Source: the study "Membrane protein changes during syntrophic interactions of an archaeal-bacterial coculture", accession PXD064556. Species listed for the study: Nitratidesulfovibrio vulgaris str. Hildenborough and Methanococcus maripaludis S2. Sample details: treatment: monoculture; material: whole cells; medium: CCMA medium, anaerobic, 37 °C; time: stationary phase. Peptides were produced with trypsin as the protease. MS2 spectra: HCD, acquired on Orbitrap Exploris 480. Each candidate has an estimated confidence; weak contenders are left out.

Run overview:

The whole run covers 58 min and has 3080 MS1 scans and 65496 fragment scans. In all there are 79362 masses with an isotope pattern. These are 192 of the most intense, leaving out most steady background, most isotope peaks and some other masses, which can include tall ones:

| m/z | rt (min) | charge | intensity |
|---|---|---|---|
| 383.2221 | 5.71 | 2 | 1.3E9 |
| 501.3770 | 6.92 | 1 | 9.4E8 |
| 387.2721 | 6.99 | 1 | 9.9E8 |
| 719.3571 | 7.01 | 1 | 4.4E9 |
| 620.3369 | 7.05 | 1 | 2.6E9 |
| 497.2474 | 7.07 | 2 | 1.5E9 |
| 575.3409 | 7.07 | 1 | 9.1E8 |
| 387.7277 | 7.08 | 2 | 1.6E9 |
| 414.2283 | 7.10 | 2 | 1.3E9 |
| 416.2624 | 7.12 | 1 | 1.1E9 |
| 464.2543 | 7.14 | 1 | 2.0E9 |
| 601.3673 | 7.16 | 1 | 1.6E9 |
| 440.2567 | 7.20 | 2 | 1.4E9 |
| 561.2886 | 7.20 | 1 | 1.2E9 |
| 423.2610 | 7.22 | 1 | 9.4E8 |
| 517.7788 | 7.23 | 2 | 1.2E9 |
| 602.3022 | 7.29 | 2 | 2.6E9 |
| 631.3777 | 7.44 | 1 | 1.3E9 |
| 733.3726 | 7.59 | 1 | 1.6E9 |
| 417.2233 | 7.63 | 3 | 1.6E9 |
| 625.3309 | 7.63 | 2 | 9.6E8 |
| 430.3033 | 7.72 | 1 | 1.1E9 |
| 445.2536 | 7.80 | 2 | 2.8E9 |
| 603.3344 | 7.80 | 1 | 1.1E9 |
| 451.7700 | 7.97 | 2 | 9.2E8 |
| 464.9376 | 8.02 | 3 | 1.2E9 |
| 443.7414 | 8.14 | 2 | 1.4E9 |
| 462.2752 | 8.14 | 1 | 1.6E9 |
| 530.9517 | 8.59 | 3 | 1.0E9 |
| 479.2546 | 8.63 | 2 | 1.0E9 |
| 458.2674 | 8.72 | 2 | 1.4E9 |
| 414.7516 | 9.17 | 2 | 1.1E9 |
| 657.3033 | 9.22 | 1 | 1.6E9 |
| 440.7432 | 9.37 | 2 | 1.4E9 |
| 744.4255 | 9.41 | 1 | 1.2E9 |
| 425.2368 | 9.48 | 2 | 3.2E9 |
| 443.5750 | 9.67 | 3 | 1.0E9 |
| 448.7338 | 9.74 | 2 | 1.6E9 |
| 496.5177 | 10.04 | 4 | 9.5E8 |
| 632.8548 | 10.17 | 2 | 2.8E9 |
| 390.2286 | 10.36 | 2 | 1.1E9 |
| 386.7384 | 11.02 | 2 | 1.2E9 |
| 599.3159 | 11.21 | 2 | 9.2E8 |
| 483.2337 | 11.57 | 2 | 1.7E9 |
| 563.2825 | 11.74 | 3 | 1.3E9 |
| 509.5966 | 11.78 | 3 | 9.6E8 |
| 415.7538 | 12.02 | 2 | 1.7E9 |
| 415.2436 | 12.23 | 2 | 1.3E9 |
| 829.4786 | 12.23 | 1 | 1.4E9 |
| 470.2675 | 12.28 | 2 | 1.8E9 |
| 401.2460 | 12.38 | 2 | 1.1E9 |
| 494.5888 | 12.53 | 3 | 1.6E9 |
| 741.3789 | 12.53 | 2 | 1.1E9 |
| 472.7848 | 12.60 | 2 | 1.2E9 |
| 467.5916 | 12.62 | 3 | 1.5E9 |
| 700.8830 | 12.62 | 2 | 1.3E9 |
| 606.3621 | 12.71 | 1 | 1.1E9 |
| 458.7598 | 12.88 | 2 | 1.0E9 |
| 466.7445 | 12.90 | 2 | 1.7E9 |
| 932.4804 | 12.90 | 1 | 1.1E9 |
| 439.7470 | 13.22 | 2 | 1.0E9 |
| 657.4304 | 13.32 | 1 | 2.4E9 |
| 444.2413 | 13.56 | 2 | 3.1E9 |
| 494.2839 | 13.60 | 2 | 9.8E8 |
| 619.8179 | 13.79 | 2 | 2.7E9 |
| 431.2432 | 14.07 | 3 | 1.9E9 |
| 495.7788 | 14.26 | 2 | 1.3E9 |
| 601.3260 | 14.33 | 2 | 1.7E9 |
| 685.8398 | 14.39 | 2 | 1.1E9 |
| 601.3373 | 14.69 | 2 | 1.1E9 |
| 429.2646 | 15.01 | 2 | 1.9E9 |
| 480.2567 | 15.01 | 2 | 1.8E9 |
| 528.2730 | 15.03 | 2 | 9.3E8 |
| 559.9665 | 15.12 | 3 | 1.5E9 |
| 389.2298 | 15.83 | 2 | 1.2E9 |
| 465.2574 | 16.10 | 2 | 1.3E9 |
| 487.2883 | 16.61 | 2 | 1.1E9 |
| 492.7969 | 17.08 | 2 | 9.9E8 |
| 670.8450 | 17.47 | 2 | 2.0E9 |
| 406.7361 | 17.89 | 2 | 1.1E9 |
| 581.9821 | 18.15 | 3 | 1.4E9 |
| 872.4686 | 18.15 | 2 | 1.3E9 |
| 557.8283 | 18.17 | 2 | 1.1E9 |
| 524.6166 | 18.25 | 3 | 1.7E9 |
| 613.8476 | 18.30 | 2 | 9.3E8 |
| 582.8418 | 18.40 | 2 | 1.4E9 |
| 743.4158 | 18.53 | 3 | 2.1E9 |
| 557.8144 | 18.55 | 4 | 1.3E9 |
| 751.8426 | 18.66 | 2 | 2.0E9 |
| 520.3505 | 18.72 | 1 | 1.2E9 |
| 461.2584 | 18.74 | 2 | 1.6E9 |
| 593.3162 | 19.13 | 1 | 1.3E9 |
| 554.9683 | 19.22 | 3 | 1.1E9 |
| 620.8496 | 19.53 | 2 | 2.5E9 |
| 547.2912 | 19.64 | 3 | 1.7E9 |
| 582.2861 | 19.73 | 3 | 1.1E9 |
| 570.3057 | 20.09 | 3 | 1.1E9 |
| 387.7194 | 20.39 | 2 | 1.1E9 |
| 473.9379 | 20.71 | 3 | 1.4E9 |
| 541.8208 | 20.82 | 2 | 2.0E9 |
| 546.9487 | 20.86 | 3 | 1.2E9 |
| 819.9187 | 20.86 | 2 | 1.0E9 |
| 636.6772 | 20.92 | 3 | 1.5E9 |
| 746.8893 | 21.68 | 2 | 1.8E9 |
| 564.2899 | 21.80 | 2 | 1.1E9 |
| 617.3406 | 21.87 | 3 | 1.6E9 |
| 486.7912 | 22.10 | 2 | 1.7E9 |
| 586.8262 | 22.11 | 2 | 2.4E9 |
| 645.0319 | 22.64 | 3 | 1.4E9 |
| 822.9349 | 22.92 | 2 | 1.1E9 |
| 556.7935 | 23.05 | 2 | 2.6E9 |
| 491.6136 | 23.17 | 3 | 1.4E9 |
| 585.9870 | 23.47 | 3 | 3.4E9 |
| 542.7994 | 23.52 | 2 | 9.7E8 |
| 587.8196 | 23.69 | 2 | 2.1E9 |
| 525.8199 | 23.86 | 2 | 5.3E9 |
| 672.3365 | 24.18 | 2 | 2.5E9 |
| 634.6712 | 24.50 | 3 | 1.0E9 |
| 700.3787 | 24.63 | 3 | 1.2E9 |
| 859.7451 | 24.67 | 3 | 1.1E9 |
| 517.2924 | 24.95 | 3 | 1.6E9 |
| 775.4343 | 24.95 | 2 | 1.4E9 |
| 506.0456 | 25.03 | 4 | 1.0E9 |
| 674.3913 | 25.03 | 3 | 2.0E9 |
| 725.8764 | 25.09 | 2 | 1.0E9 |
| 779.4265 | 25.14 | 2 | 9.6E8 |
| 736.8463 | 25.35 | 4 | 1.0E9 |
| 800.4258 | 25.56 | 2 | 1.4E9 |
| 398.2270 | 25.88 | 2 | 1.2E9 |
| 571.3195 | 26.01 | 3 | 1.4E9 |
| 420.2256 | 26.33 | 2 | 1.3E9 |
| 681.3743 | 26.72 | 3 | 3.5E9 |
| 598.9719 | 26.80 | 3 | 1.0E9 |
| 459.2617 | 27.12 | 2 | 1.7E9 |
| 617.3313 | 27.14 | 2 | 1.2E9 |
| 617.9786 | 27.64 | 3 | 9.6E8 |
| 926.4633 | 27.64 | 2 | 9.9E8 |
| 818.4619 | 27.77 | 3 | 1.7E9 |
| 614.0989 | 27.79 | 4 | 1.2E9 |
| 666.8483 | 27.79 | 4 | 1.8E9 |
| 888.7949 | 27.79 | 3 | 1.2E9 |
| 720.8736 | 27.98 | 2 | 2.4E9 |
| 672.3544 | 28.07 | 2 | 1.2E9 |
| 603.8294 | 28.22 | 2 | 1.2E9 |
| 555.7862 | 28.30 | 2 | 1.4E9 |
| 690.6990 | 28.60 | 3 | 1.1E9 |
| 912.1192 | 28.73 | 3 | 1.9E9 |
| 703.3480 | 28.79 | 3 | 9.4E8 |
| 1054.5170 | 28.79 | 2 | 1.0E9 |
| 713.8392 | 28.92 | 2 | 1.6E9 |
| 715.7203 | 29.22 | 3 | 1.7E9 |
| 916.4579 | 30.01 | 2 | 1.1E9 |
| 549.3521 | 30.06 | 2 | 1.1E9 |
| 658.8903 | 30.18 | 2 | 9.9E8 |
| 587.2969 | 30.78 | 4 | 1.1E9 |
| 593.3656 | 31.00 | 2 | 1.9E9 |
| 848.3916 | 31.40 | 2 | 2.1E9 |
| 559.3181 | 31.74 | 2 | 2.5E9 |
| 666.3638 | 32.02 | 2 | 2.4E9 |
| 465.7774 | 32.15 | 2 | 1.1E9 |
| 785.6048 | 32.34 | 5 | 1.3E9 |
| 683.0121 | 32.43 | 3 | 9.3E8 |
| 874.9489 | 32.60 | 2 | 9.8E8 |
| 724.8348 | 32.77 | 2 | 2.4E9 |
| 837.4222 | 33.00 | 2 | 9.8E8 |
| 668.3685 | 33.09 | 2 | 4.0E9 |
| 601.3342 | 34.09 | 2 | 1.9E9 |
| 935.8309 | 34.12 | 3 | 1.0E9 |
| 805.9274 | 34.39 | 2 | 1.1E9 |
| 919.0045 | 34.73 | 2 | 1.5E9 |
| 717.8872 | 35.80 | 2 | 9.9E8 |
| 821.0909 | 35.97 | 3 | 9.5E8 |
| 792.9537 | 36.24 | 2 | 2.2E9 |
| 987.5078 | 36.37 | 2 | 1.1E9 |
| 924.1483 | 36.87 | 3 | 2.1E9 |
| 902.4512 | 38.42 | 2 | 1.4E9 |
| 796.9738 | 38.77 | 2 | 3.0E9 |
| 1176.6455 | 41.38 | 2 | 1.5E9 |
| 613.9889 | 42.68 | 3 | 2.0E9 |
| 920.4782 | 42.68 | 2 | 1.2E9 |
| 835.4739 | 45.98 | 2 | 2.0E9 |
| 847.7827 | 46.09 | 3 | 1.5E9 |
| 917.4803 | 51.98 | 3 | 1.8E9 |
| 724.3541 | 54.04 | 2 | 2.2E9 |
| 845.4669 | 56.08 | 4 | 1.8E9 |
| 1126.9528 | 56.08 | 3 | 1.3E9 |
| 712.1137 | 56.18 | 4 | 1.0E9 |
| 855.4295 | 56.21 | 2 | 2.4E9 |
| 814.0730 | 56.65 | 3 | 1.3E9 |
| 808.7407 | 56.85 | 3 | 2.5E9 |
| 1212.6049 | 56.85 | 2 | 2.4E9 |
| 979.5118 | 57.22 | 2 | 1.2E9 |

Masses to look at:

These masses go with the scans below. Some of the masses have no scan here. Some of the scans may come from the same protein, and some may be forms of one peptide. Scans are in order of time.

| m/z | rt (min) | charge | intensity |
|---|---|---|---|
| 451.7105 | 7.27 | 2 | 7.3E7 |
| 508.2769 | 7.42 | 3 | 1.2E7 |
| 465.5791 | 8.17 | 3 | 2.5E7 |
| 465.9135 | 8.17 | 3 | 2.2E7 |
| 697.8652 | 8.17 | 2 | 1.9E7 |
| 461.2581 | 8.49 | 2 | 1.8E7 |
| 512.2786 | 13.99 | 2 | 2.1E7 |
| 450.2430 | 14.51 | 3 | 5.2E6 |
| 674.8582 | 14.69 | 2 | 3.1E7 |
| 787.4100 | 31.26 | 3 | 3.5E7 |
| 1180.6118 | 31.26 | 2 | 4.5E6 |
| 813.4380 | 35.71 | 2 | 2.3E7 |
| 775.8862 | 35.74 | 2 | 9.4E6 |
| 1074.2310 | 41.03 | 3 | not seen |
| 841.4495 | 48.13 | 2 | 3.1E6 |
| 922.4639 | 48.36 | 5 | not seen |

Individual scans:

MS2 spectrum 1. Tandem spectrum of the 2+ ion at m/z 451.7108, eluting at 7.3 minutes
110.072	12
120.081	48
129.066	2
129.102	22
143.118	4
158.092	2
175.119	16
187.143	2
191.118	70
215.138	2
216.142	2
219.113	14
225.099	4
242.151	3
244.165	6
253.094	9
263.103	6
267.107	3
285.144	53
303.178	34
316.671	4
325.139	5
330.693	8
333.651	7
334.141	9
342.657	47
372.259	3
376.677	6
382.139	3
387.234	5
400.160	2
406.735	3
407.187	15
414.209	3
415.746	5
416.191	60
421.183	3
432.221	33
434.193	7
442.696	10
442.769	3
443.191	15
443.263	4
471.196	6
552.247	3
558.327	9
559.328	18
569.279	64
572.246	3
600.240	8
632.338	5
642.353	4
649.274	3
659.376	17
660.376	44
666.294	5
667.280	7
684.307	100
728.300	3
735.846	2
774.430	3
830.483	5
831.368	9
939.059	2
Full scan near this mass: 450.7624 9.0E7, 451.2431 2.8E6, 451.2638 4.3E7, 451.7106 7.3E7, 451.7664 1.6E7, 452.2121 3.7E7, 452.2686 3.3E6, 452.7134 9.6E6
Best hit: AFDHEQR
Assignment confidence: 99%
Marked peaks:
110.072	12	H immonium
120.081	48	F immonium
129.066	2	?
129.102	22	?
143.118	4	?
158.092	2	y_1-17
175.119	16	y_1
187.143	2	?
191.118	70	a_2
215.138	2	?
216.142	2	?
219.113	14	b_2
225.099	4	internal DH-28
242.151	3	?
244.165	6	?
253.094	9	internal DH
263.103	6	internal FD
267.107	3	internal HE
285.144	53	y_4^2+
303.178	34	y_2
316.671	4	?
325.139	5	?
330.693	8	?
333.651	7	y_5-18^2+
334.141	9	b_3
342.657	47	y_5^2+
372.259	3	?
376.677	6	?
382.139	3	internal DHE
387.234	5	?
400.160	2	internal FDH
406.735	3	?
407.187	15	y_6-18^2+
414.209	3	y_3-18
415.746	5	?
416.191	60	y_6^2+
421.183	3	?
432.221	33	y_3
434.193	7	?
442.696	10	?
442.769	3	?
443.191	15	?
443.263	4	?
471.196	6	b_4
552.247	3	?
558.327	9	?
559.328	18	?
569.279	64	y_4
572.246	3	a_5
600.240	8	b_5
632.338	5	?
642.353	4	?
649.274	3	?
659.376	17	?
660.376	44	?
666.294	5	y_5-18
667.280	7	y_5-17
684.307	100	y_5
728.300	3	b_6
735.846	2	?
774.430	3	?
830.483	5	?
831.368	9	y_6
939.059	2	?

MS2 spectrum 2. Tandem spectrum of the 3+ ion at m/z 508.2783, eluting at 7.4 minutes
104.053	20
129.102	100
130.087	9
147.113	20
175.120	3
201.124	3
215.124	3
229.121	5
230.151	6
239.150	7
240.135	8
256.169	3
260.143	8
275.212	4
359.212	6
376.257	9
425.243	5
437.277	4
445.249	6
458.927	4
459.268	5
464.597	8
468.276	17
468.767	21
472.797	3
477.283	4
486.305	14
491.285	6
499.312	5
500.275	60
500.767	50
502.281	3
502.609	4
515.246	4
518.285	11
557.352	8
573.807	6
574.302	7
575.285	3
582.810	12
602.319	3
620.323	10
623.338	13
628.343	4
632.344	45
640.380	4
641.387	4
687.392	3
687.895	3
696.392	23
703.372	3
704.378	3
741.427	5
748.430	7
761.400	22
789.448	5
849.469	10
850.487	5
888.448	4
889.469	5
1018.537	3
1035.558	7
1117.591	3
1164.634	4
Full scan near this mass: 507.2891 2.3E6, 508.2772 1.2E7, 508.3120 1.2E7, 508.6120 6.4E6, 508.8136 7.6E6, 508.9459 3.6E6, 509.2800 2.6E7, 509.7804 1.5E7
Best hit: MKVESVTKEDTKK
Assignment confidence: 99%
Marked peaks:
104.053	20	M immonium
129.102	100	y_1-18
130.087	9	y_1-17
147.113	20	y_1
175.120	3	?
201.124	3	?
215.124	3	?
229.121	5	?
230.151	6	?
239.150	7	?
240.135	8	?
256.169	3	?
260.143	8	b_2
275.212	4	y_2
359.212	6	b_3
376.257	9	y_3
425.243	5	y_7^2+
437.277	4	?
445.249	6	?
458.927	4	?
459.268	5	?
464.597	8	y_12^3+
468.276	17	?
468.767	21	?
472.797	3	?
477.283	4	?
486.305	14	?
491.285	6	y_4
499.312	5	?
500.275	60	?
500.767	50	?
502.281	3	precursor-18^3+
502.609	4	precursor-17^3+
515.246	4	?
518.285	11	y_9^2+
557.352	8	?
573.807	6	y_10-18^2+
574.302	7	y_10-17^2+
575.285	3	b_5
582.810	12	y_10^2+
602.319	3	y_5-18
620.323	10	y_5
623.338	13	y_11-18^2+
628.343	4	?
632.344	45	y_11^2+
640.380	4	?
641.387	4	?
687.392	3	y_12-18^2+
687.895	3	y_12-18^2+ M+1
696.392	23	y_12^2+
703.372	3	?
704.378	3	?
741.427	5	?
748.430	7	y_6
761.400	22	?
789.448	5	?
849.469	10	y_7
850.487	5	?
888.448	4	?
889.469	5	?
1018.537	3	y_9-17
1035.558	7	y_9
1117.591	3	?
1164.634	4	?

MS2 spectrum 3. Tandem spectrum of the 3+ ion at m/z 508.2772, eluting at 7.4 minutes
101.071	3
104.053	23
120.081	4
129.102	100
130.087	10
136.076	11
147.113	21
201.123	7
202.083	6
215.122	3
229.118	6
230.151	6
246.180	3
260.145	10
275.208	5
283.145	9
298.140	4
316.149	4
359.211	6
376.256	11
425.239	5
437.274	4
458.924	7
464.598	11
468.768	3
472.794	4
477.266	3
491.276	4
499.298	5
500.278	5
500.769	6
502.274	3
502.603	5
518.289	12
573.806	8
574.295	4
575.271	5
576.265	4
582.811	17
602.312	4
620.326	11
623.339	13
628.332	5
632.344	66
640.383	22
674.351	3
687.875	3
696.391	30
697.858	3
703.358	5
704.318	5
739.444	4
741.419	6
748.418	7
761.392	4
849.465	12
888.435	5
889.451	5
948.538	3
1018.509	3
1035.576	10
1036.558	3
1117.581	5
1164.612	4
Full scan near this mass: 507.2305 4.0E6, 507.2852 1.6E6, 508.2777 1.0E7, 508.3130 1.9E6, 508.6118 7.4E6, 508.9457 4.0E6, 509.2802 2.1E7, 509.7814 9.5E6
Same precursor as scan 2 and at about the same time. Shared peaks include that scan's y_7, y_7^2+, y_9, y_9^2+, y_10^2+, y_11^2+, y_12^2+ and y_12^3+.
Best hit: MKVESVTKEDTKK
Assignment confidence: 99%
Marked peaks:
101.071	3	?
104.053	23	M immonium
120.081	4	?
129.102	100	y_1-18
130.087	10	y_1-17
136.076	11	?
147.113	21	y_1
201.123	7	internal VT
202.083	6	?
215.122	3	?
229.118	6	internal VE
230.151	6	internal TK
246.180	3	?
260.145	10	b_2
275.208	5	y_2
283.145	9	?
298.140	4	internal VES-18
316.149	4	internal VES
359.211	6	b_3
376.256	11	y_3
425.239	5	y_7^2+
437.274	4	?
458.924	7	?
464.598	11	y_12^3+
468.768	3	?
472.794	4	?
477.266	3	?
491.276	4	?
499.298	5	?
500.278	5	?
500.769	6	?
502.274	3	precursor-18^3+
502.603	5	precursor-17^3+
518.289	12	y_9^2+
573.806	8	y_10-18^2+
574.295	4	?
575.271	5	?
576.265	4	?
582.811	17	y_10^2+
602.312	4	y_5-18
620.326	11	y_5
623.339	13	y_11-18^2+
628.332	5	?
632.344	66	y_11^2+
640.383	22	?
674.351	3	b_6
687.875	3	y_12-17^2+
696.391	30	y_12^2+
697.858	3	?
703.358	5	?
704.318	5	?
739.444	4	?
741.419	6	?
748.418	7	y_6
761.392	4	?
849.465	12	y_7
888.435	5	?
889.451	5	?
948.538	3	y_8
1018.509	3	?
1035.576	10	y_9
1036.558	3	?
1117.581	5	?
1164.612	4	y_10

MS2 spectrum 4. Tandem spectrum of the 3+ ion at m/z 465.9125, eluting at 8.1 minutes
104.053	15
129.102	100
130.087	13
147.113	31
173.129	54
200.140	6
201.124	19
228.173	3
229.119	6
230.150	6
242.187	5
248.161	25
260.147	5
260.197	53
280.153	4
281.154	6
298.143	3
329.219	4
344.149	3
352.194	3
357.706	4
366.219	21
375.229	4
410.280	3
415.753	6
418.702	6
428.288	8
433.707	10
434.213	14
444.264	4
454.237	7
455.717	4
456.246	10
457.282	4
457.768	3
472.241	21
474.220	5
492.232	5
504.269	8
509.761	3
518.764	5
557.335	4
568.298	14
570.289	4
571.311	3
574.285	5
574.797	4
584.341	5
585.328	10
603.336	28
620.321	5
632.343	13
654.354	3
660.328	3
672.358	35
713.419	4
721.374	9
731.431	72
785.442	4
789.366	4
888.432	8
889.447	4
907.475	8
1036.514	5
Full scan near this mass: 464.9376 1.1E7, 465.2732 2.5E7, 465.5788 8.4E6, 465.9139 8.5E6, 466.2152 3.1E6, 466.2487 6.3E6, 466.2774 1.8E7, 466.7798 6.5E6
Best hit: MKVESVTKEDTK at M+1
Assignment confidence: 99%
Marked peaks:
104.053	15	M immonium
129.102	100	y_1-18
130.087	13	y_1-17
147.113	31	y_1
173.129	54	?
200.140	6	?
201.124	19	?
228.173	3	?
229.119	6	?
230.150	6	y_2-18
242.187	5	?
248.161	25	y_2
260.147	5	b_2
260.197	53	?
280.153	4	?
281.154	6	?
298.143	3	?
329.219	4	internal VTK
344.149	3	?
352.194	3	?
357.706	4	?
366.219	21	?
375.229	4	?
410.280	3	?
415.753	6	?
418.702	6	?
428.288	8	?
433.707	10	?
434.213	14	?
444.264	4	?
454.237	7	y_8^2+
455.717	4	?
456.246	10	?
457.282	4	?
457.768	3	?
472.241	21	?
474.220	5	y_4-18
492.232	5	y_4
504.269	8	?
509.761	3	y_9-18^2+
518.764	5	y_9^2+
557.335	4	?
568.298	14	y_10^2+
570.289	4	?
571.311	3	?
574.285	5	b_10^2+
574.797	4	?
584.341	5	?
585.328	10	?
603.336	28	?
620.321	5	y_5
632.343	13	y_11^2+
654.354	3	?
660.328	3	?
672.358	35	?
713.419	4	?
721.374	9	y_6
731.431	72	?
785.442	4	?
789.366	4	?
888.432	8	?
889.447	4	?
907.475	8	y_8
1036.514	5	y_9

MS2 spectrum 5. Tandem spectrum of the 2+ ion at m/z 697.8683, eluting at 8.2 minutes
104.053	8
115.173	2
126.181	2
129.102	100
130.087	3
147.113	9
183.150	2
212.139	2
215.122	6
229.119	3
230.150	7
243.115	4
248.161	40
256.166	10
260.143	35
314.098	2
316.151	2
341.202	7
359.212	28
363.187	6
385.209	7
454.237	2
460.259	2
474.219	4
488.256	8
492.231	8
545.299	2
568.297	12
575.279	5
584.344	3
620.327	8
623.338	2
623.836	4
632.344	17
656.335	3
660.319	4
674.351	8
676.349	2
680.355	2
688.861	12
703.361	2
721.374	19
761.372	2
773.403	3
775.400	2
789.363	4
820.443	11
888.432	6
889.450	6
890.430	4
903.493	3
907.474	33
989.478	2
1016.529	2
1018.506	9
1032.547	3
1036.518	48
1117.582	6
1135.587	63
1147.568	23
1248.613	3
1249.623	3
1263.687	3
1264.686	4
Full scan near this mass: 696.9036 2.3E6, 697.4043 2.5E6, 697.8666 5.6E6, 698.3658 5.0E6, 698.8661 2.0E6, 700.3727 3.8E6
Relative to scan 3, the neutral mass is about 128.09 Da lighter. Recurring here: scan 3's b_2, b_3, b_6 and y_1. Moved by the same mass: that scan's y_3 to 248.161 (y_2 here), y_5 to 492.231 (y_4 here), y_6 to 620.327 (y_5 here), y_7 to 721.374 (y_6 here), y_8 to 820.443 (y_7 here).
Best hit: MKVESVTKEDTK
Assignment confidence: 99%
Marked peaks:
104.053	8	M immonium
115.173	2	?
126.181	2	?
129.102	100	y_1-18
130.087	3	y_1-17
147.113	9	y_1
183.150	2	?
212.139	2	?
215.122	6	?
229.119	3	internal VE
230.150	7	y_2-18
243.115	4	b_2-17
248.161	40	y_2
256.166	10	?
260.143	35	b_2
314.098	2	?
316.151	2	internal VES
341.202	7	b_3-18
359.212	28	b_3
363.187	6	y_3
385.209	7	?
454.237	2	y_8^2+
460.259	2	a_4
474.219	4	y_4-18
488.256	8	b_4
492.231	8	y_4
545.299	2	?
568.297	12	y_10^2+
575.279	5	?
584.344	3	?
620.327	8	y_5
623.338	2	y_11-18^2+
623.836	4	y_11-17^2+
632.344	17	y_11^2+
656.335	3	?
660.319	4	?
674.351	8	b_6
676.349	2	?
680.355	2	?
688.861	12	precursor-18^2+
703.361	2	y_6-18
721.374	19	y_6
761.372	2	?
773.403	3	?
775.400	2	b_7
789.363	4	?
820.443	11	y_7
888.432	6	?
889.450	6	?
890.430	4	?
903.493	3	b_8
907.474	33	y_8
989.478	2	?
1016.529	2	?
1018.506	9	y_9-18
1032.547	3	b_9
1036.518	48	y_9
1117.582	6	y_10-18
1135.587	63	y_10
1147.568	23	b_10
1248.613	3	b_11
1249.623	3	b_11 M+1
1263.687	3	y_11
1264.686	4	y_11 M+1

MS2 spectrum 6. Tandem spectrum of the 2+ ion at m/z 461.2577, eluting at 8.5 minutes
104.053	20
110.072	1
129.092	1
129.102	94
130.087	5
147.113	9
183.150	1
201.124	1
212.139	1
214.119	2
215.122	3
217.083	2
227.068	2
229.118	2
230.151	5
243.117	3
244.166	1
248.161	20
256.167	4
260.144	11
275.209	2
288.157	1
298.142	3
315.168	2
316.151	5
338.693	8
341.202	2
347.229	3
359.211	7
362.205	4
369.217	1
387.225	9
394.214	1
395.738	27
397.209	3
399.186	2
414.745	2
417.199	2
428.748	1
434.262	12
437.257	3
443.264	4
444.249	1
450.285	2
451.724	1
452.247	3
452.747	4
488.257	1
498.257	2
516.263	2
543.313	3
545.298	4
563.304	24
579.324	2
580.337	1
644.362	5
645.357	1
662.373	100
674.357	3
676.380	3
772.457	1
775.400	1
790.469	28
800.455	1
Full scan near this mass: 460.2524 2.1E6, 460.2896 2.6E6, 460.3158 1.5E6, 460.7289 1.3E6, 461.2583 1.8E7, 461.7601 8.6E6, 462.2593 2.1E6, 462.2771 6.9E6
Relative to scan 5, the neutral mass is about 473.22 Da lighter. The peaks in common include that scan's b_2, b_3, b_4, b_6, b_7, y_1 and y_2. Moved by the same mass: scan 5's y_7 to 347.229 (y_3 here), y_8 to 434.262 (y_4 here), y_9 to 563.304 (y_5 here), y_10 to 662.373 (y_6 here), y_11 to 790.469 (y_7 here).
Best hit: MKVESVTK
Assignment confidence: 99%
Marked peaks:
104.053	20	M immonium
110.072	1	?
129.092	1	?
129.102	94	y_1-18
130.087	5	y_1-17
147.113	9	y_1
183.150	1	?
201.124	1	internal VT
212.139	1	?
214.119	2	?
215.122	3	?
217.083	2	internal ES
227.068	2	?
229.118	2	internal VE
230.151	5	y_2-18
243.117	3	b_2-17
244.166	1	?
248.161	20	y_2
256.167	4	?
260.144	11	b_2
275.209	2	?
288.157	1	internal SVT
298.142	3	internal VES-18
315.168	2	?
316.151	5	internal VES
338.693	8	?
341.202	2	b_3-18
347.229	3	y_3
359.211	7	b_3
362.205	4	?
369.217	1	?
387.225	9	y_7-17^2+
394.214	1	?
395.738	27	y_7^2+
397.209	3	?
399.186	2	?
414.745	2	?
417.199	2	internal ESVT
428.748	1	?
434.262	12	y_4
437.257	3	?
443.264	4	?
444.249	1	internal KVES
450.285	2	?
451.724	1	?
452.247	3	?
452.747	4	precursor-17^2+
488.257	1	b_4
498.257	2	?
516.263	2	?
543.313	3	?
545.298	4	y_5-18
563.304	24	y_5
579.324	2	?
580.337	1	?
644.362	5	y_6-18
645.357	1	?
662.373	100	y_6
674.357	3	b_6
676.380	3	?
772.457	1	y_7-18
775.400	1	b_7
790.469	28	y_7
800.455	1	?

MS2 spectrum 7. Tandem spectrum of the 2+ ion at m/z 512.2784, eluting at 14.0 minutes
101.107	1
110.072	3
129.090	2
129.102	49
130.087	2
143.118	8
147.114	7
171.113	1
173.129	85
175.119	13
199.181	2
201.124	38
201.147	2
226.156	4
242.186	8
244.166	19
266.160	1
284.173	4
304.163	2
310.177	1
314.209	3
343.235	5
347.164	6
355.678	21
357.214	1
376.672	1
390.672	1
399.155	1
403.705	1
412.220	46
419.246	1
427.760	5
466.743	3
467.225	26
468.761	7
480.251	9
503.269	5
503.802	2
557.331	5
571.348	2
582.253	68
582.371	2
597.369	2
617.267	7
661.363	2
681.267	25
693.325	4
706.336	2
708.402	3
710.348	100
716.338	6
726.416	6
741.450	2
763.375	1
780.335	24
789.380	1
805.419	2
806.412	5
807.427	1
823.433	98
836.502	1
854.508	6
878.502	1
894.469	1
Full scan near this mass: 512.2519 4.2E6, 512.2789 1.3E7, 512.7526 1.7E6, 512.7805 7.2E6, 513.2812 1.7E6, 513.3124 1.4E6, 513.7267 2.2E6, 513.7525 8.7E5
Best hit: SIIKDYER
Assignment confidence: 99%
Marked peaks:
101.107	1	K immonium
110.072	3	?
129.090	2	?
129.102	49	?
130.087	2	?
143.118	8	?
147.114	7	?
171.113	1	?
173.129	85	a_2
175.119	13	y_1
199.181	2	?
201.124	38	b_2
201.147	2	?
226.156	4	?
242.186	8	internal IK
244.166	19	?
266.160	1	?
284.173	4	?
304.163	2	y_2
310.177	1	?
314.209	3	b_3
343.235	5	?
347.164	6	y_5-17^2+
355.678	21	y_5^2+
357.214	1	internal IKD
376.672	1	?
390.672	1	?
399.155	1	?
403.705	1	y_6-17^2+
412.220	46	y_6^2+
419.246	1	?
427.760	5	?
466.743	3	?
467.225	26	y_3
468.761	7	y_7^2+
480.251	9	?
503.269	5	precursor-18^2+
503.802	2	?
557.331	5	b_5
571.348	2	?
582.253	68	y_4
582.371	2	?
597.369	2	?
617.267	7	?
661.363	2	?
681.267	25	?
693.325	4	y_5-17
706.336	2	?
708.402	3	?
710.348	100	y_5
716.338	6	?
726.416	6	?
741.450	2	?
763.375	1	?
780.335	24	?
789.380	1	?
805.419	2	y_6-18
806.412	5	y_6-17
807.427	1	?
823.433	98	y_6
836.502	1	?
854.508	6	?
878.502	1	?
894.469	1	?

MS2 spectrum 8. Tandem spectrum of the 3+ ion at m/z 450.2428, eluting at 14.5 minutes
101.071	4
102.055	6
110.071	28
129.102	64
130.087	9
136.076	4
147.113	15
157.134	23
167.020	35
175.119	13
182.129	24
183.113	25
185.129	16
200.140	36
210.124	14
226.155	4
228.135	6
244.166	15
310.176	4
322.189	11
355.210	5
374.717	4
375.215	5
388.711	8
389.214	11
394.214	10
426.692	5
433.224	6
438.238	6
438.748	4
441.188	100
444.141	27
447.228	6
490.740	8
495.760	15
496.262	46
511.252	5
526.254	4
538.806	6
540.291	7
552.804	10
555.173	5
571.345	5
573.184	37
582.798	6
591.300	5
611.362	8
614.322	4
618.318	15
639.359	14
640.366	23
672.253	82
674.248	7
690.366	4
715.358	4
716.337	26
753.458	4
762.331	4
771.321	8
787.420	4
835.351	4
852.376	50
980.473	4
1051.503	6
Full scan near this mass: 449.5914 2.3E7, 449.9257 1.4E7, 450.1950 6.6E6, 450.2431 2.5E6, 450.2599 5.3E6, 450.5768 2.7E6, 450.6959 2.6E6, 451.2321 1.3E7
Best hit: IAIAKPEDYSNK
Assignment confidence: 50%
Alternative assignments: LAIAKPEDYSNK 50%
Marked peaks for the first candidate:
101.071	4	?
102.055	6	E immonium
110.071	28	?
129.102	64	y_1-18
130.087	9	y_1-17
136.076	4	Y immonium
147.113	15	y_1
157.134	23	a_2
167.020	35	?
175.119	13	?
182.129	24	?
183.113	25	?
185.129	16	b_2
200.140	36	?
210.124	14	?
226.155	4	?
228.135	6	?
244.166	15	?
310.176	4	?
322.189	11	?
355.210	5	?
374.717	4	?
375.215	5	?
388.711	8	?
389.214	11	?
394.214	10	?
426.692	5	y_7^2+
433.224	6	?
438.238	6	?
438.748	4	?
441.188	100	?
444.141	27	?
447.228	6	?
490.740	8	y_8^2+
495.760	15	?
496.262	46	?
511.252	5	y_4
526.254	4	y_9^2+
538.806	6	?
540.291	7	?
552.804	10	?
555.173	5	?
571.345	5	?
573.184	37	?
582.798	6	y_10^2+
591.300	5	?
611.362	8	?
614.322	4	?
618.318	15	y_11^2+
639.359	14	?
640.366	23	?
672.253	82	?
674.248	7	?
690.366	4	?
715.358	4	?
716.337	26	?
753.458	4	?
762.331	4	?
771.321	8	?
787.420	4	?
835.351	4	y_7-17
852.376	50	y_7
980.473	4	y_8
1051.503	6	y_9

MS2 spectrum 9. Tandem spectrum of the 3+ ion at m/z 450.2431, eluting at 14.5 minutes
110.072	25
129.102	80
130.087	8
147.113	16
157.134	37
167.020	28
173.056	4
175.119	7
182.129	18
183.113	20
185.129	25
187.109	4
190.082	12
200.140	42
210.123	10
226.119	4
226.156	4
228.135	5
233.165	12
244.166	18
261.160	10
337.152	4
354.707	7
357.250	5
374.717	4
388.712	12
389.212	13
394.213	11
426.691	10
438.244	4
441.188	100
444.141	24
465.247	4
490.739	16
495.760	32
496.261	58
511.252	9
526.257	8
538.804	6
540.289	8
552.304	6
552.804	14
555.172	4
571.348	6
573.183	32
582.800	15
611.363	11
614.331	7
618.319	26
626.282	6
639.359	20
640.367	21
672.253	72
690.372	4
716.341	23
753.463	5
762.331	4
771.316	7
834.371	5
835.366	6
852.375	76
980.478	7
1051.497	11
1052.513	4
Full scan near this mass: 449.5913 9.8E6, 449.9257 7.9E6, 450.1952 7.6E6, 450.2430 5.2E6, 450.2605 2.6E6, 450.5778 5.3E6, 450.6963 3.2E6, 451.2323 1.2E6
Best hit: IAIAKPEDYSNK
Assignment confidence: 50%
Alternative assignments: LAIAKPEDYSNK 50%
Marked peaks for the first candidate:
110.072	25	?
129.102	80	y_1-18
130.087	8	y_1-17
147.113	16	y_1
157.134	37	a_2
167.020	28	?
173.056	4	?
175.119	7	?
182.129	18	?
183.113	20	?
185.129	25	b_2
187.109	4	?
190.082	12	?
200.140	42	?
210.123	10	?
226.119	4	?
226.156	4	?
228.135	5	?
233.165	12	?
244.166	18	?
261.160	10	y_2
337.152	4	?
354.707	7	?
357.250	5	?
374.717	4	?
388.712	12	?
389.212	13	?
394.213	11	?
426.691	10	y_7^2+
438.244	4	?
441.188	100	?
444.141	24	?
465.247	4	?
490.739	16	y_8^2+
495.760	32	?
496.261	58	?
511.252	9	y_4
526.257	8	y_9^2+
538.804	6	?
540.289	8	?
552.304	6	?
552.804	14	?
555.172	4	?
571.348	6	?
573.183	32	?
582.800	15	y_10^2+
611.363	11	?
614.331	7	?
618.319	26	y_11^2+
626.282	6	y_5
639.359	20	?
640.367	21	?
672.253	72	?
690.372	4	?
716.341	23	?
753.463	5	?
762.331	4	?
771.316	7	?
834.371	5	y_7-18
835.366	6	?
852.375	76	y_7
980.478	7	y_8
1051.497	11	?
1052.513	4	?
Further peaks fit a co-eluting peptide: TGRPGAVHVDLPK (3+), giving y_2 244.166, y_3 357.250, b_6 540.289, y_5 571.348, b_7 639.359

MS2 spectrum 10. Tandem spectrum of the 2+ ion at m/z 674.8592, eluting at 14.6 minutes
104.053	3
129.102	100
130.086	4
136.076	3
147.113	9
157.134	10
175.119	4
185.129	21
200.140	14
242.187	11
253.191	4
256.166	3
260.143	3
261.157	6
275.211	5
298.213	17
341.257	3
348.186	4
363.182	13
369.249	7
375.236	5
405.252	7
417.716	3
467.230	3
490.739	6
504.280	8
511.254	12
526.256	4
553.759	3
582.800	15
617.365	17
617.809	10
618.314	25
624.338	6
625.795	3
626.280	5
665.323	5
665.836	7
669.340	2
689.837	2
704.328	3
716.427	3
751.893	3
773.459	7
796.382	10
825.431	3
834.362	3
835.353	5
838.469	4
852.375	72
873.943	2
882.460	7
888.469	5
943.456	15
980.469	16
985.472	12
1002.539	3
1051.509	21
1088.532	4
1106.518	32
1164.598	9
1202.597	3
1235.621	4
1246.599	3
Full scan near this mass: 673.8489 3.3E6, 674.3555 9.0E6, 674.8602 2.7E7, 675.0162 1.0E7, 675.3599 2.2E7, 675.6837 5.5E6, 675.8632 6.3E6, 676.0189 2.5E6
Best hit: IAIAKPEDYSNK
Assignment confidence: 50%
Alternative assignments: LAIAKPEDYSNK 50%
Marked peaks for the first candidate:
104.053	3	?
129.102	100	y_1-18
130.086	4	y_1-17
136.076	3	Y immonium
147.113	9	y_1
157.134	10	a_2
175.119	4	?
185.129	21	b_2
200.140	14	internal AK
242.187	11	?
253.191	4	?
256.166	3	internal AIA
260.143	3	?
261.157	6	y_2
275.211	5	?
298.213	17	b_3
341.257	3	a_4
348.186	4	y_3
363.182	13	?
369.249	7	b_4
375.236	5	?
405.252	7	?
417.716	3	?
467.230	3	?
490.739	6	y_8^2+
504.280	8	?
511.254	12	y_4
526.256	4	y_9^2+
553.759	3	?
582.800	15	y_10^2+
617.365	17	?
617.809	10	?
618.314	25	y_11^2+
624.338	6	?
625.795	3	?
626.280	5	y_5
665.323	5	?
665.836	7	?
669.340	2	?
689.837	2	?
704.328	3	?
716.427	3	?
751.893	3	?
773.459	7	?
796.382	10	?
825.431	3	?
834.362	3	y_7-18
835.353	5	y_7-17
838.469	4	b_8
852.375	72	y_7
873.943	2	?
882.460	7	?
888.469	5	?
943.456	15	?
980.469	16	y_8
985.472	12	?
1002.539	3	?
1051.509	21	y_9
1088.532	4	?
1106.518	32	?
1164.598	9	y_10
1202.597	3	b_11
1235.621	4	y_11
1246.599	3	?
Further peaks fit a co-eluting peptide: LKYFGDGYEKK (2+), giving b_2 242.187, y_2 275.211, b_3 405.252, y_5 624.338, y_7 796.382, y_8 943.456, y_9 1106.518

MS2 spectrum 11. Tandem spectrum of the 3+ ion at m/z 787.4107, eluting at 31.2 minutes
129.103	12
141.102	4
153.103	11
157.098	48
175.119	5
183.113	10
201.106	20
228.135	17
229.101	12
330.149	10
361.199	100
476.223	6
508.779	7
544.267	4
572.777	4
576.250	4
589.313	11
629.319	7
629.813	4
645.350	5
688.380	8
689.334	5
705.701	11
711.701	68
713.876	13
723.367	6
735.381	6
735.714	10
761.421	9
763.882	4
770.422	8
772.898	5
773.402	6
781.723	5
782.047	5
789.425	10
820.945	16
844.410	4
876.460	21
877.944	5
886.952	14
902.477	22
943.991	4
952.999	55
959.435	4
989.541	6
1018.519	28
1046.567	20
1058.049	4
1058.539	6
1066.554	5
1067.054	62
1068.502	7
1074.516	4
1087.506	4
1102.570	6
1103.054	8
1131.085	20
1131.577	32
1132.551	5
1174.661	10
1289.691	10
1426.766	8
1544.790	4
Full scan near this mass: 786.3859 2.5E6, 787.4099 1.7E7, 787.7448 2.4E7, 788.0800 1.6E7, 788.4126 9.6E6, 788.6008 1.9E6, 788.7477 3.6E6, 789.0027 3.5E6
Best hit: VGAPMTYTIHDKGLSTVIDWR
Assignment confidence: 99%
Marked peaks:
129.103	12	a_2
141.102	4	?
153.103	11	?
157.098	48	b_2
175.119	5	y_1
183.113	10	?
201.106	20	internal PM-28
228.135	17	b_3
229.101	12	internal PM
330.149	10	internal PMT
361.199	100	y_2
476.223	6	y_3
508.779	7	?
544.267	4	?
572.777	4	?
576.250	4	?
589.313	11	y_4
629.319	7	?
629.813	4	?
645.350	5	y_11^2+
688.380	8	y_5
689.334	5	?
705.701	11	?
711.701	68	y_18^3+
713.876	13	y_12^2+
723.367	6	?
735.381	6	y_19^3+
735.714	10	y_19^3+ M+1
761.421	9	y_13-18^2+
763.882	4	?
770.422	8	y_13^2+
772.898	5	?
773.402	6	?
781.723	5	?
782.047	5	?
789.425	10	y_6
820.945	16	y_14^2+
844.410	4	?
876.460	21	y_7
877.944	5	b_17-17^2+
886.952	14	?
902.477	22	y_15^2+
943.991	4	y_16-18^2+
952.999	55	y_16^2+
959.435	4	?
989.541	6	y_8
1018.519	28	y_17^2+
1046.567	20	y_9
1058.049	4	y_18-18^2+
1058.539	6	y_18-17^2+
1066.554	5	?
1067.054	62	y_18^2+
1068.502	7	?
1074.516	4	?
1087.506	4	?
1102.570	6	y_19^2+
1103.054	8	?
1131.085	20	y_20^2+
1131.577	32	?
1132.551	5	?
1174.661	10	y_10
1289.691	10	y_11
1426.766	8	y_12
1544.790	4	?

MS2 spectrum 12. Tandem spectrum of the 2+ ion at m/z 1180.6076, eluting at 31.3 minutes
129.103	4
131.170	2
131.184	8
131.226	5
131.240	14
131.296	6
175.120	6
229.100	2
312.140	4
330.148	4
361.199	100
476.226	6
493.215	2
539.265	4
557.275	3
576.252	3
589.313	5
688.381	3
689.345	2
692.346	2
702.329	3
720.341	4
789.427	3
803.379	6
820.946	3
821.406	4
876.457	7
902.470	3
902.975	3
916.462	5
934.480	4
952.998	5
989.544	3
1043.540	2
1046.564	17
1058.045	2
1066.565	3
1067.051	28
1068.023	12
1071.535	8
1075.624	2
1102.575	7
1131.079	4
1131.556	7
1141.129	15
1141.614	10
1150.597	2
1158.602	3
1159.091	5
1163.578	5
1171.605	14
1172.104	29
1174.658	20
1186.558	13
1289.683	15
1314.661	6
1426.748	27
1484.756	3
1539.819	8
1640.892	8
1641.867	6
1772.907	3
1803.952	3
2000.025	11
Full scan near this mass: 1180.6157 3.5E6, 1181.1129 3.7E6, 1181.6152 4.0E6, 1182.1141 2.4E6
The same neutral mass as scan 11, in a different charge state and at about the same time. Recurring here: that scan's y_11, y_12, y_14^2+, y_15^2+, y_16^2+, y_18^2+, y_19^2+ and y_20^2+.
Best hit: VGAPMTYTIHDKGLSTVIDWR
Assignment confidence: 99%
Marked peaks:
129.103	4	a_2
131.170	2	?
131.184	8	?
131.226	5	?
131.240	14	?
131.296	6	?
175.120	6	y_1
229.100	2	internal PM
312.140	4	internal PMT-18
330.148	4	internal PMT
361.199	100	y_2
476.226	6	y_3
493.215	2	internal PMTY
539.265	4	b_6-18
557.275	3	b_6
576.252	3	?
589.313	5	y_4
688.381	3	y_5
689.345	2	?
692.346	2	a_7
702.329	3	b_7-18
720.341	4	b_7
789.427	3	y_6
803.379	6	b_8-18
820.946	3	y_14^2+
821.406	4	?
876.457	7	y_7
902.470	3	y_15^2+
902.975	3	y_15^2+ M+1
916.462	5	b_9-18
934.480	4	b_9
952.998	5	y_16^2+
989.544	3	y_8
1043.540	2	a_10
1046.564	17	y_9
1058.045	2	y_18-18^2+
1066.565	3	?
1067.051	28	y_18^2+
1068.023	12	?
1071.535	8	b_10
1075.624	2	?
1102.575	7	y_19^2+
1131.079	4	y_20^2+
1131.556	7	?
1141.129	15	?
1141.614	10	?
1150.597	2	?
1158.602	3	?
1159.091	5	?
1163.578	5	?
1171.605	14	precursor-18^2+
1172.104	29	precursor-17^2+
1174.658	20	y_10
1186.558	13	b_11
1289.683	15	y_11
1314.661	6	b_12
1426.748	27	y_12
1484.756	3	b_14
1539.819	8	y_13
1640.892	8	y_14
1641.867	6	?
1772.907	3	?
1803.952	3	y_15
2000.025	11	b_19

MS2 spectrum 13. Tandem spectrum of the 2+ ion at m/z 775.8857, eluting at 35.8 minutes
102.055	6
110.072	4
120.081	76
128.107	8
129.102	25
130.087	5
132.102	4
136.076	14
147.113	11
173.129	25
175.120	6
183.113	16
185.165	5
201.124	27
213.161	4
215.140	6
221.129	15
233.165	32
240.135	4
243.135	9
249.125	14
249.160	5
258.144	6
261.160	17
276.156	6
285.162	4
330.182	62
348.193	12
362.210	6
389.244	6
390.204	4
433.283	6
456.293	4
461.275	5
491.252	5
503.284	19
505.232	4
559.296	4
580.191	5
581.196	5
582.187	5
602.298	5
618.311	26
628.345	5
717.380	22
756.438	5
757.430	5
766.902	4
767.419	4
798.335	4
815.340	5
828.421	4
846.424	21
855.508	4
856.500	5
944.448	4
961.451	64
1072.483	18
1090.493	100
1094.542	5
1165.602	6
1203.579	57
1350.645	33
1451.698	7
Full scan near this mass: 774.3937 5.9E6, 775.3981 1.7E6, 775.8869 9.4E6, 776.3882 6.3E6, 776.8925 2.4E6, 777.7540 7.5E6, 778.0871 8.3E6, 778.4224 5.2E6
Best hit: VTFLEDEVDNLEK
Assignment confidence: 99%
Marked peaks:
102.055	6	E immonium
110.072	4	?
120.081	76	F immonium
128.107	8	?
129.102	25	y_1-18
130.087	5	y_1-17
132.102	4	?
136.076	14	?
147.113	11	y_1
173.129	25	a_2
175.120	6	?
183.113	16	b_2-18
185.165	5	?
201.124	27	b_2
213.161	4	?
215.140	6	internal LE-28
221.129	15	internal TF-28
233.165	32	internal FL-28
240.135	4	?
243.135	9	internal LE
249.125	14	internal TF
249.160	5	?
258.144	6	y_2-18
261.160	17	internal FL
276.156	6	y_2
285.162	4	?
330.182	62	b_3-18
348.193	12	b_3
362.210	6	internal TFL
389.244	6	y_3
390.204	4	internal FLE
433.283	6	a_4
456.293	4	?
461.275	5	b_4
491.252	5	internal TFLE
503.284	19	y_4
505.232	4	internal FLED
559.296	4	?
580.191	5	?
581.196	5	?
582.187	5	?
602.298	5	y_10^2+
618.311	26	y_5
628.345	5	?
717.380	22	y_6
756.438	5	?
757.430	5	?
766.902	4	?
767.419	4	?
798.335	4	?
815.340	5	?
828.421	4	?
846.424	21	y_7
855.508	4	?
856.500	5	?
944.448	4	?
961.451	64	y_8
1072.483	18	y_9-18
1090.493	100	y_9
1094.542	5	?
1165.602	6	?
1203.579	57	y_10
1350.645	33	y_11
1451.698	7	y_12

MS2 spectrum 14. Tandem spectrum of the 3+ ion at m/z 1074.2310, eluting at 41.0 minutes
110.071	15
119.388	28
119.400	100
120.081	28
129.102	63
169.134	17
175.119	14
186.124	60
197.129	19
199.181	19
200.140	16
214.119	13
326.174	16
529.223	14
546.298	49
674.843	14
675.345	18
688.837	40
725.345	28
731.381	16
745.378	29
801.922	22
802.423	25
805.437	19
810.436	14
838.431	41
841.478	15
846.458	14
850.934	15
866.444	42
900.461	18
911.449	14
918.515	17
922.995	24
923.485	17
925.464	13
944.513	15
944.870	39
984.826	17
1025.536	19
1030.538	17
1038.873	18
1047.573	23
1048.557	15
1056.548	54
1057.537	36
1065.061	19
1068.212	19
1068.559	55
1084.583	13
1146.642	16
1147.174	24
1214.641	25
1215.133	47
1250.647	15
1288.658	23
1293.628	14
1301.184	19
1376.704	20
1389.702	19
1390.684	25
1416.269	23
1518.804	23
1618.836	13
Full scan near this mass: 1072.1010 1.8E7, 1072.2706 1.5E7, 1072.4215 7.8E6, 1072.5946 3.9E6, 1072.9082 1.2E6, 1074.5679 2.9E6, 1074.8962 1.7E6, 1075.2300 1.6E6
Best hit: IIDTMAHEITNHLIELSNQEISDSQKLK
Assignment confidence: 90%
Marked peaks:
110.071	15	H immonium
119.388	28	?
119.400	100	?
120.081	28	?
129.102	63	y_1-18
169.134	17	?
175.119	14	?
186.124	60	?
197.129	19	?
199.181	19	a_2
200.140	16	?
214.119	13	?
326.174	16	?
529.223	14	?
546.298	49	?
674.843	14	?
675.345	18	?
688.837	40	b_12^2+
725.345	28	?
731.381	16	?
745.378	29	b_13^2+
801.922	22	b_14^2+
802.423	25	b_14^2+ M+1
805.437	19	y_7
810.436	14	?
838.431	41	?
841.478	15	?
846.458	14	?
850.934	15	?
866.444	42	b_15^2+
900.461	18	?
911.449	14	?
918.515	17	?
922.995	24	b_16^2+
923.485	17	?
925.464	13	?
944.513	15	?
944.870	39	?
984.826	17	?
1025.536	19	?
1030.538	17	y_9-17
1038.873	18	?
1047.573	23	y_9
1048.557	15	y_18^2+
1056.548	54	?
1057.537	36	?
1065.061	19	?
1068.212	19	precursor-18^3+
1068.559	55	precursor-17^3+
1084.583	13	?
1146.642	16	?
1147.174	24	?
1214.641	25	?
1215.133	47	?
1250.647	15	?
1288.658	23	?
1293.628	14	?
1301.184	19	?
1376.704	20	y_12
1389.702	19	y_24^2+
1390.684	25	?
1416.269	23	?
1518.804	23	?
1618.836	13	y_14

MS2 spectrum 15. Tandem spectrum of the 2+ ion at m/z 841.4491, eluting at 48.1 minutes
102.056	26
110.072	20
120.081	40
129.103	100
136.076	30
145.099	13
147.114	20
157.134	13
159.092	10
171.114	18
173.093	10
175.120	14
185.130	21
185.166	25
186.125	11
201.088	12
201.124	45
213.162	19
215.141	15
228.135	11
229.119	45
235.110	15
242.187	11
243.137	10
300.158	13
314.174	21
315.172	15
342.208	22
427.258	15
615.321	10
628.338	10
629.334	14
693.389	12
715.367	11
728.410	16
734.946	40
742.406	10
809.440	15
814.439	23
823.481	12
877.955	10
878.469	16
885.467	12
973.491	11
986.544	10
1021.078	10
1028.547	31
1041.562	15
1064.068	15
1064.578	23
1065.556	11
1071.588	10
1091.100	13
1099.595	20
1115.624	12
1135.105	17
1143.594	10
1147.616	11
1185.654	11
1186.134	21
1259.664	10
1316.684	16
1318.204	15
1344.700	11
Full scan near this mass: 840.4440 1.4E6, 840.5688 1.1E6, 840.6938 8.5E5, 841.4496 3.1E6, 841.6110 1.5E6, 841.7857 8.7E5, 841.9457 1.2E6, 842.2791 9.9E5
Best hit: unknown

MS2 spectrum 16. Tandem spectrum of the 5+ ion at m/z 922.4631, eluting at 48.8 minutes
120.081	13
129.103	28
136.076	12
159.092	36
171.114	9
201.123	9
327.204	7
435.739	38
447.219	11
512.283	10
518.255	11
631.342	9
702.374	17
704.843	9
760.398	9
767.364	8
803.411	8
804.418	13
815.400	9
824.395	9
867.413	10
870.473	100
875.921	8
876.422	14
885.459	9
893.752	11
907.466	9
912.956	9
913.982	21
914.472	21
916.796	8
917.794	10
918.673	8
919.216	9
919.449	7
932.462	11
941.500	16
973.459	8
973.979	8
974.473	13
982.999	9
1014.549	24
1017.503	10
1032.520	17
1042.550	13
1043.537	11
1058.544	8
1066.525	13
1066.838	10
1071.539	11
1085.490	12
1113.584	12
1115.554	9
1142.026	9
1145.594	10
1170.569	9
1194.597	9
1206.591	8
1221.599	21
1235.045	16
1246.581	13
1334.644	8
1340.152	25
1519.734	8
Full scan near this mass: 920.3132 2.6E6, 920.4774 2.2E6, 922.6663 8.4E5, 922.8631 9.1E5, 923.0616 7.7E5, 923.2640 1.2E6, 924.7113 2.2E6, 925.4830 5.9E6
Best hit: unknown

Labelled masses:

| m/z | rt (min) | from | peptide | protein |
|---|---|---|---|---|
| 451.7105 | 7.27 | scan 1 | AFDHEQR | tfb |
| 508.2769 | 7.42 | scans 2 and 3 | MKVESVTKEDTKK | tfb |
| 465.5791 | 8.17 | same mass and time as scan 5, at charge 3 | MKVESVTKEDTK | tfb |
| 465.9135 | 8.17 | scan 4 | MKVESVTKEDTK at M+1 | tfb |
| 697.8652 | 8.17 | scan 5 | MKVESVTKEDTK | tfb |
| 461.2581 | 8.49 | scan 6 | MKVESVTK | tfb |
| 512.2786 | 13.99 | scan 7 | SIIKDYER | tfb |
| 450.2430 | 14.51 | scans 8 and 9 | IAIAKPEDYSNK (I or L uncertain) | tfb |
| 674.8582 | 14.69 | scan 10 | IAIAKPEDYSNK (I or L uncertain) | tfb |
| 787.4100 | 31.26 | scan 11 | VGAPMTYTIHDKGLSTVIDWR | tfb |
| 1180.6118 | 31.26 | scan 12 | VGAPMTYTIHDKGLSTVIDWR | tfb |
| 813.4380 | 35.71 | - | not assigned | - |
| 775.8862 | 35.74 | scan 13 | VTFLEDEVDNLEK | Na+/Pi-cotransporter related protein (Q6LZG3) |
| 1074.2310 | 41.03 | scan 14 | IIDTMAHEITNHLIELSNQEISDSQKLK | Na+/Pi-cotransporter related protein (Q6LZG3) |
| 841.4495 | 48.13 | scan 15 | not assigned | - |
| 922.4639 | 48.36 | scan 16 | not assigned | - |

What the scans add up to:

- Scans 1, 2, 3, 4, 5, 6, 7, 8, 9, 10, 11 and 12: 7 peptides of Transcription initiation factor IIB (tfb, Q6M176). These scans cover residues 1-13, 20-31, 50-57, 82-88 and 94-114 of its 339 residues.
- Scans 13 and 14: 2 peptides of Na+/Pi-cotransporter related protein (MMP0666, Q6LZG3). These scans cover residues 379-406 and 478-490 of its 541 residues.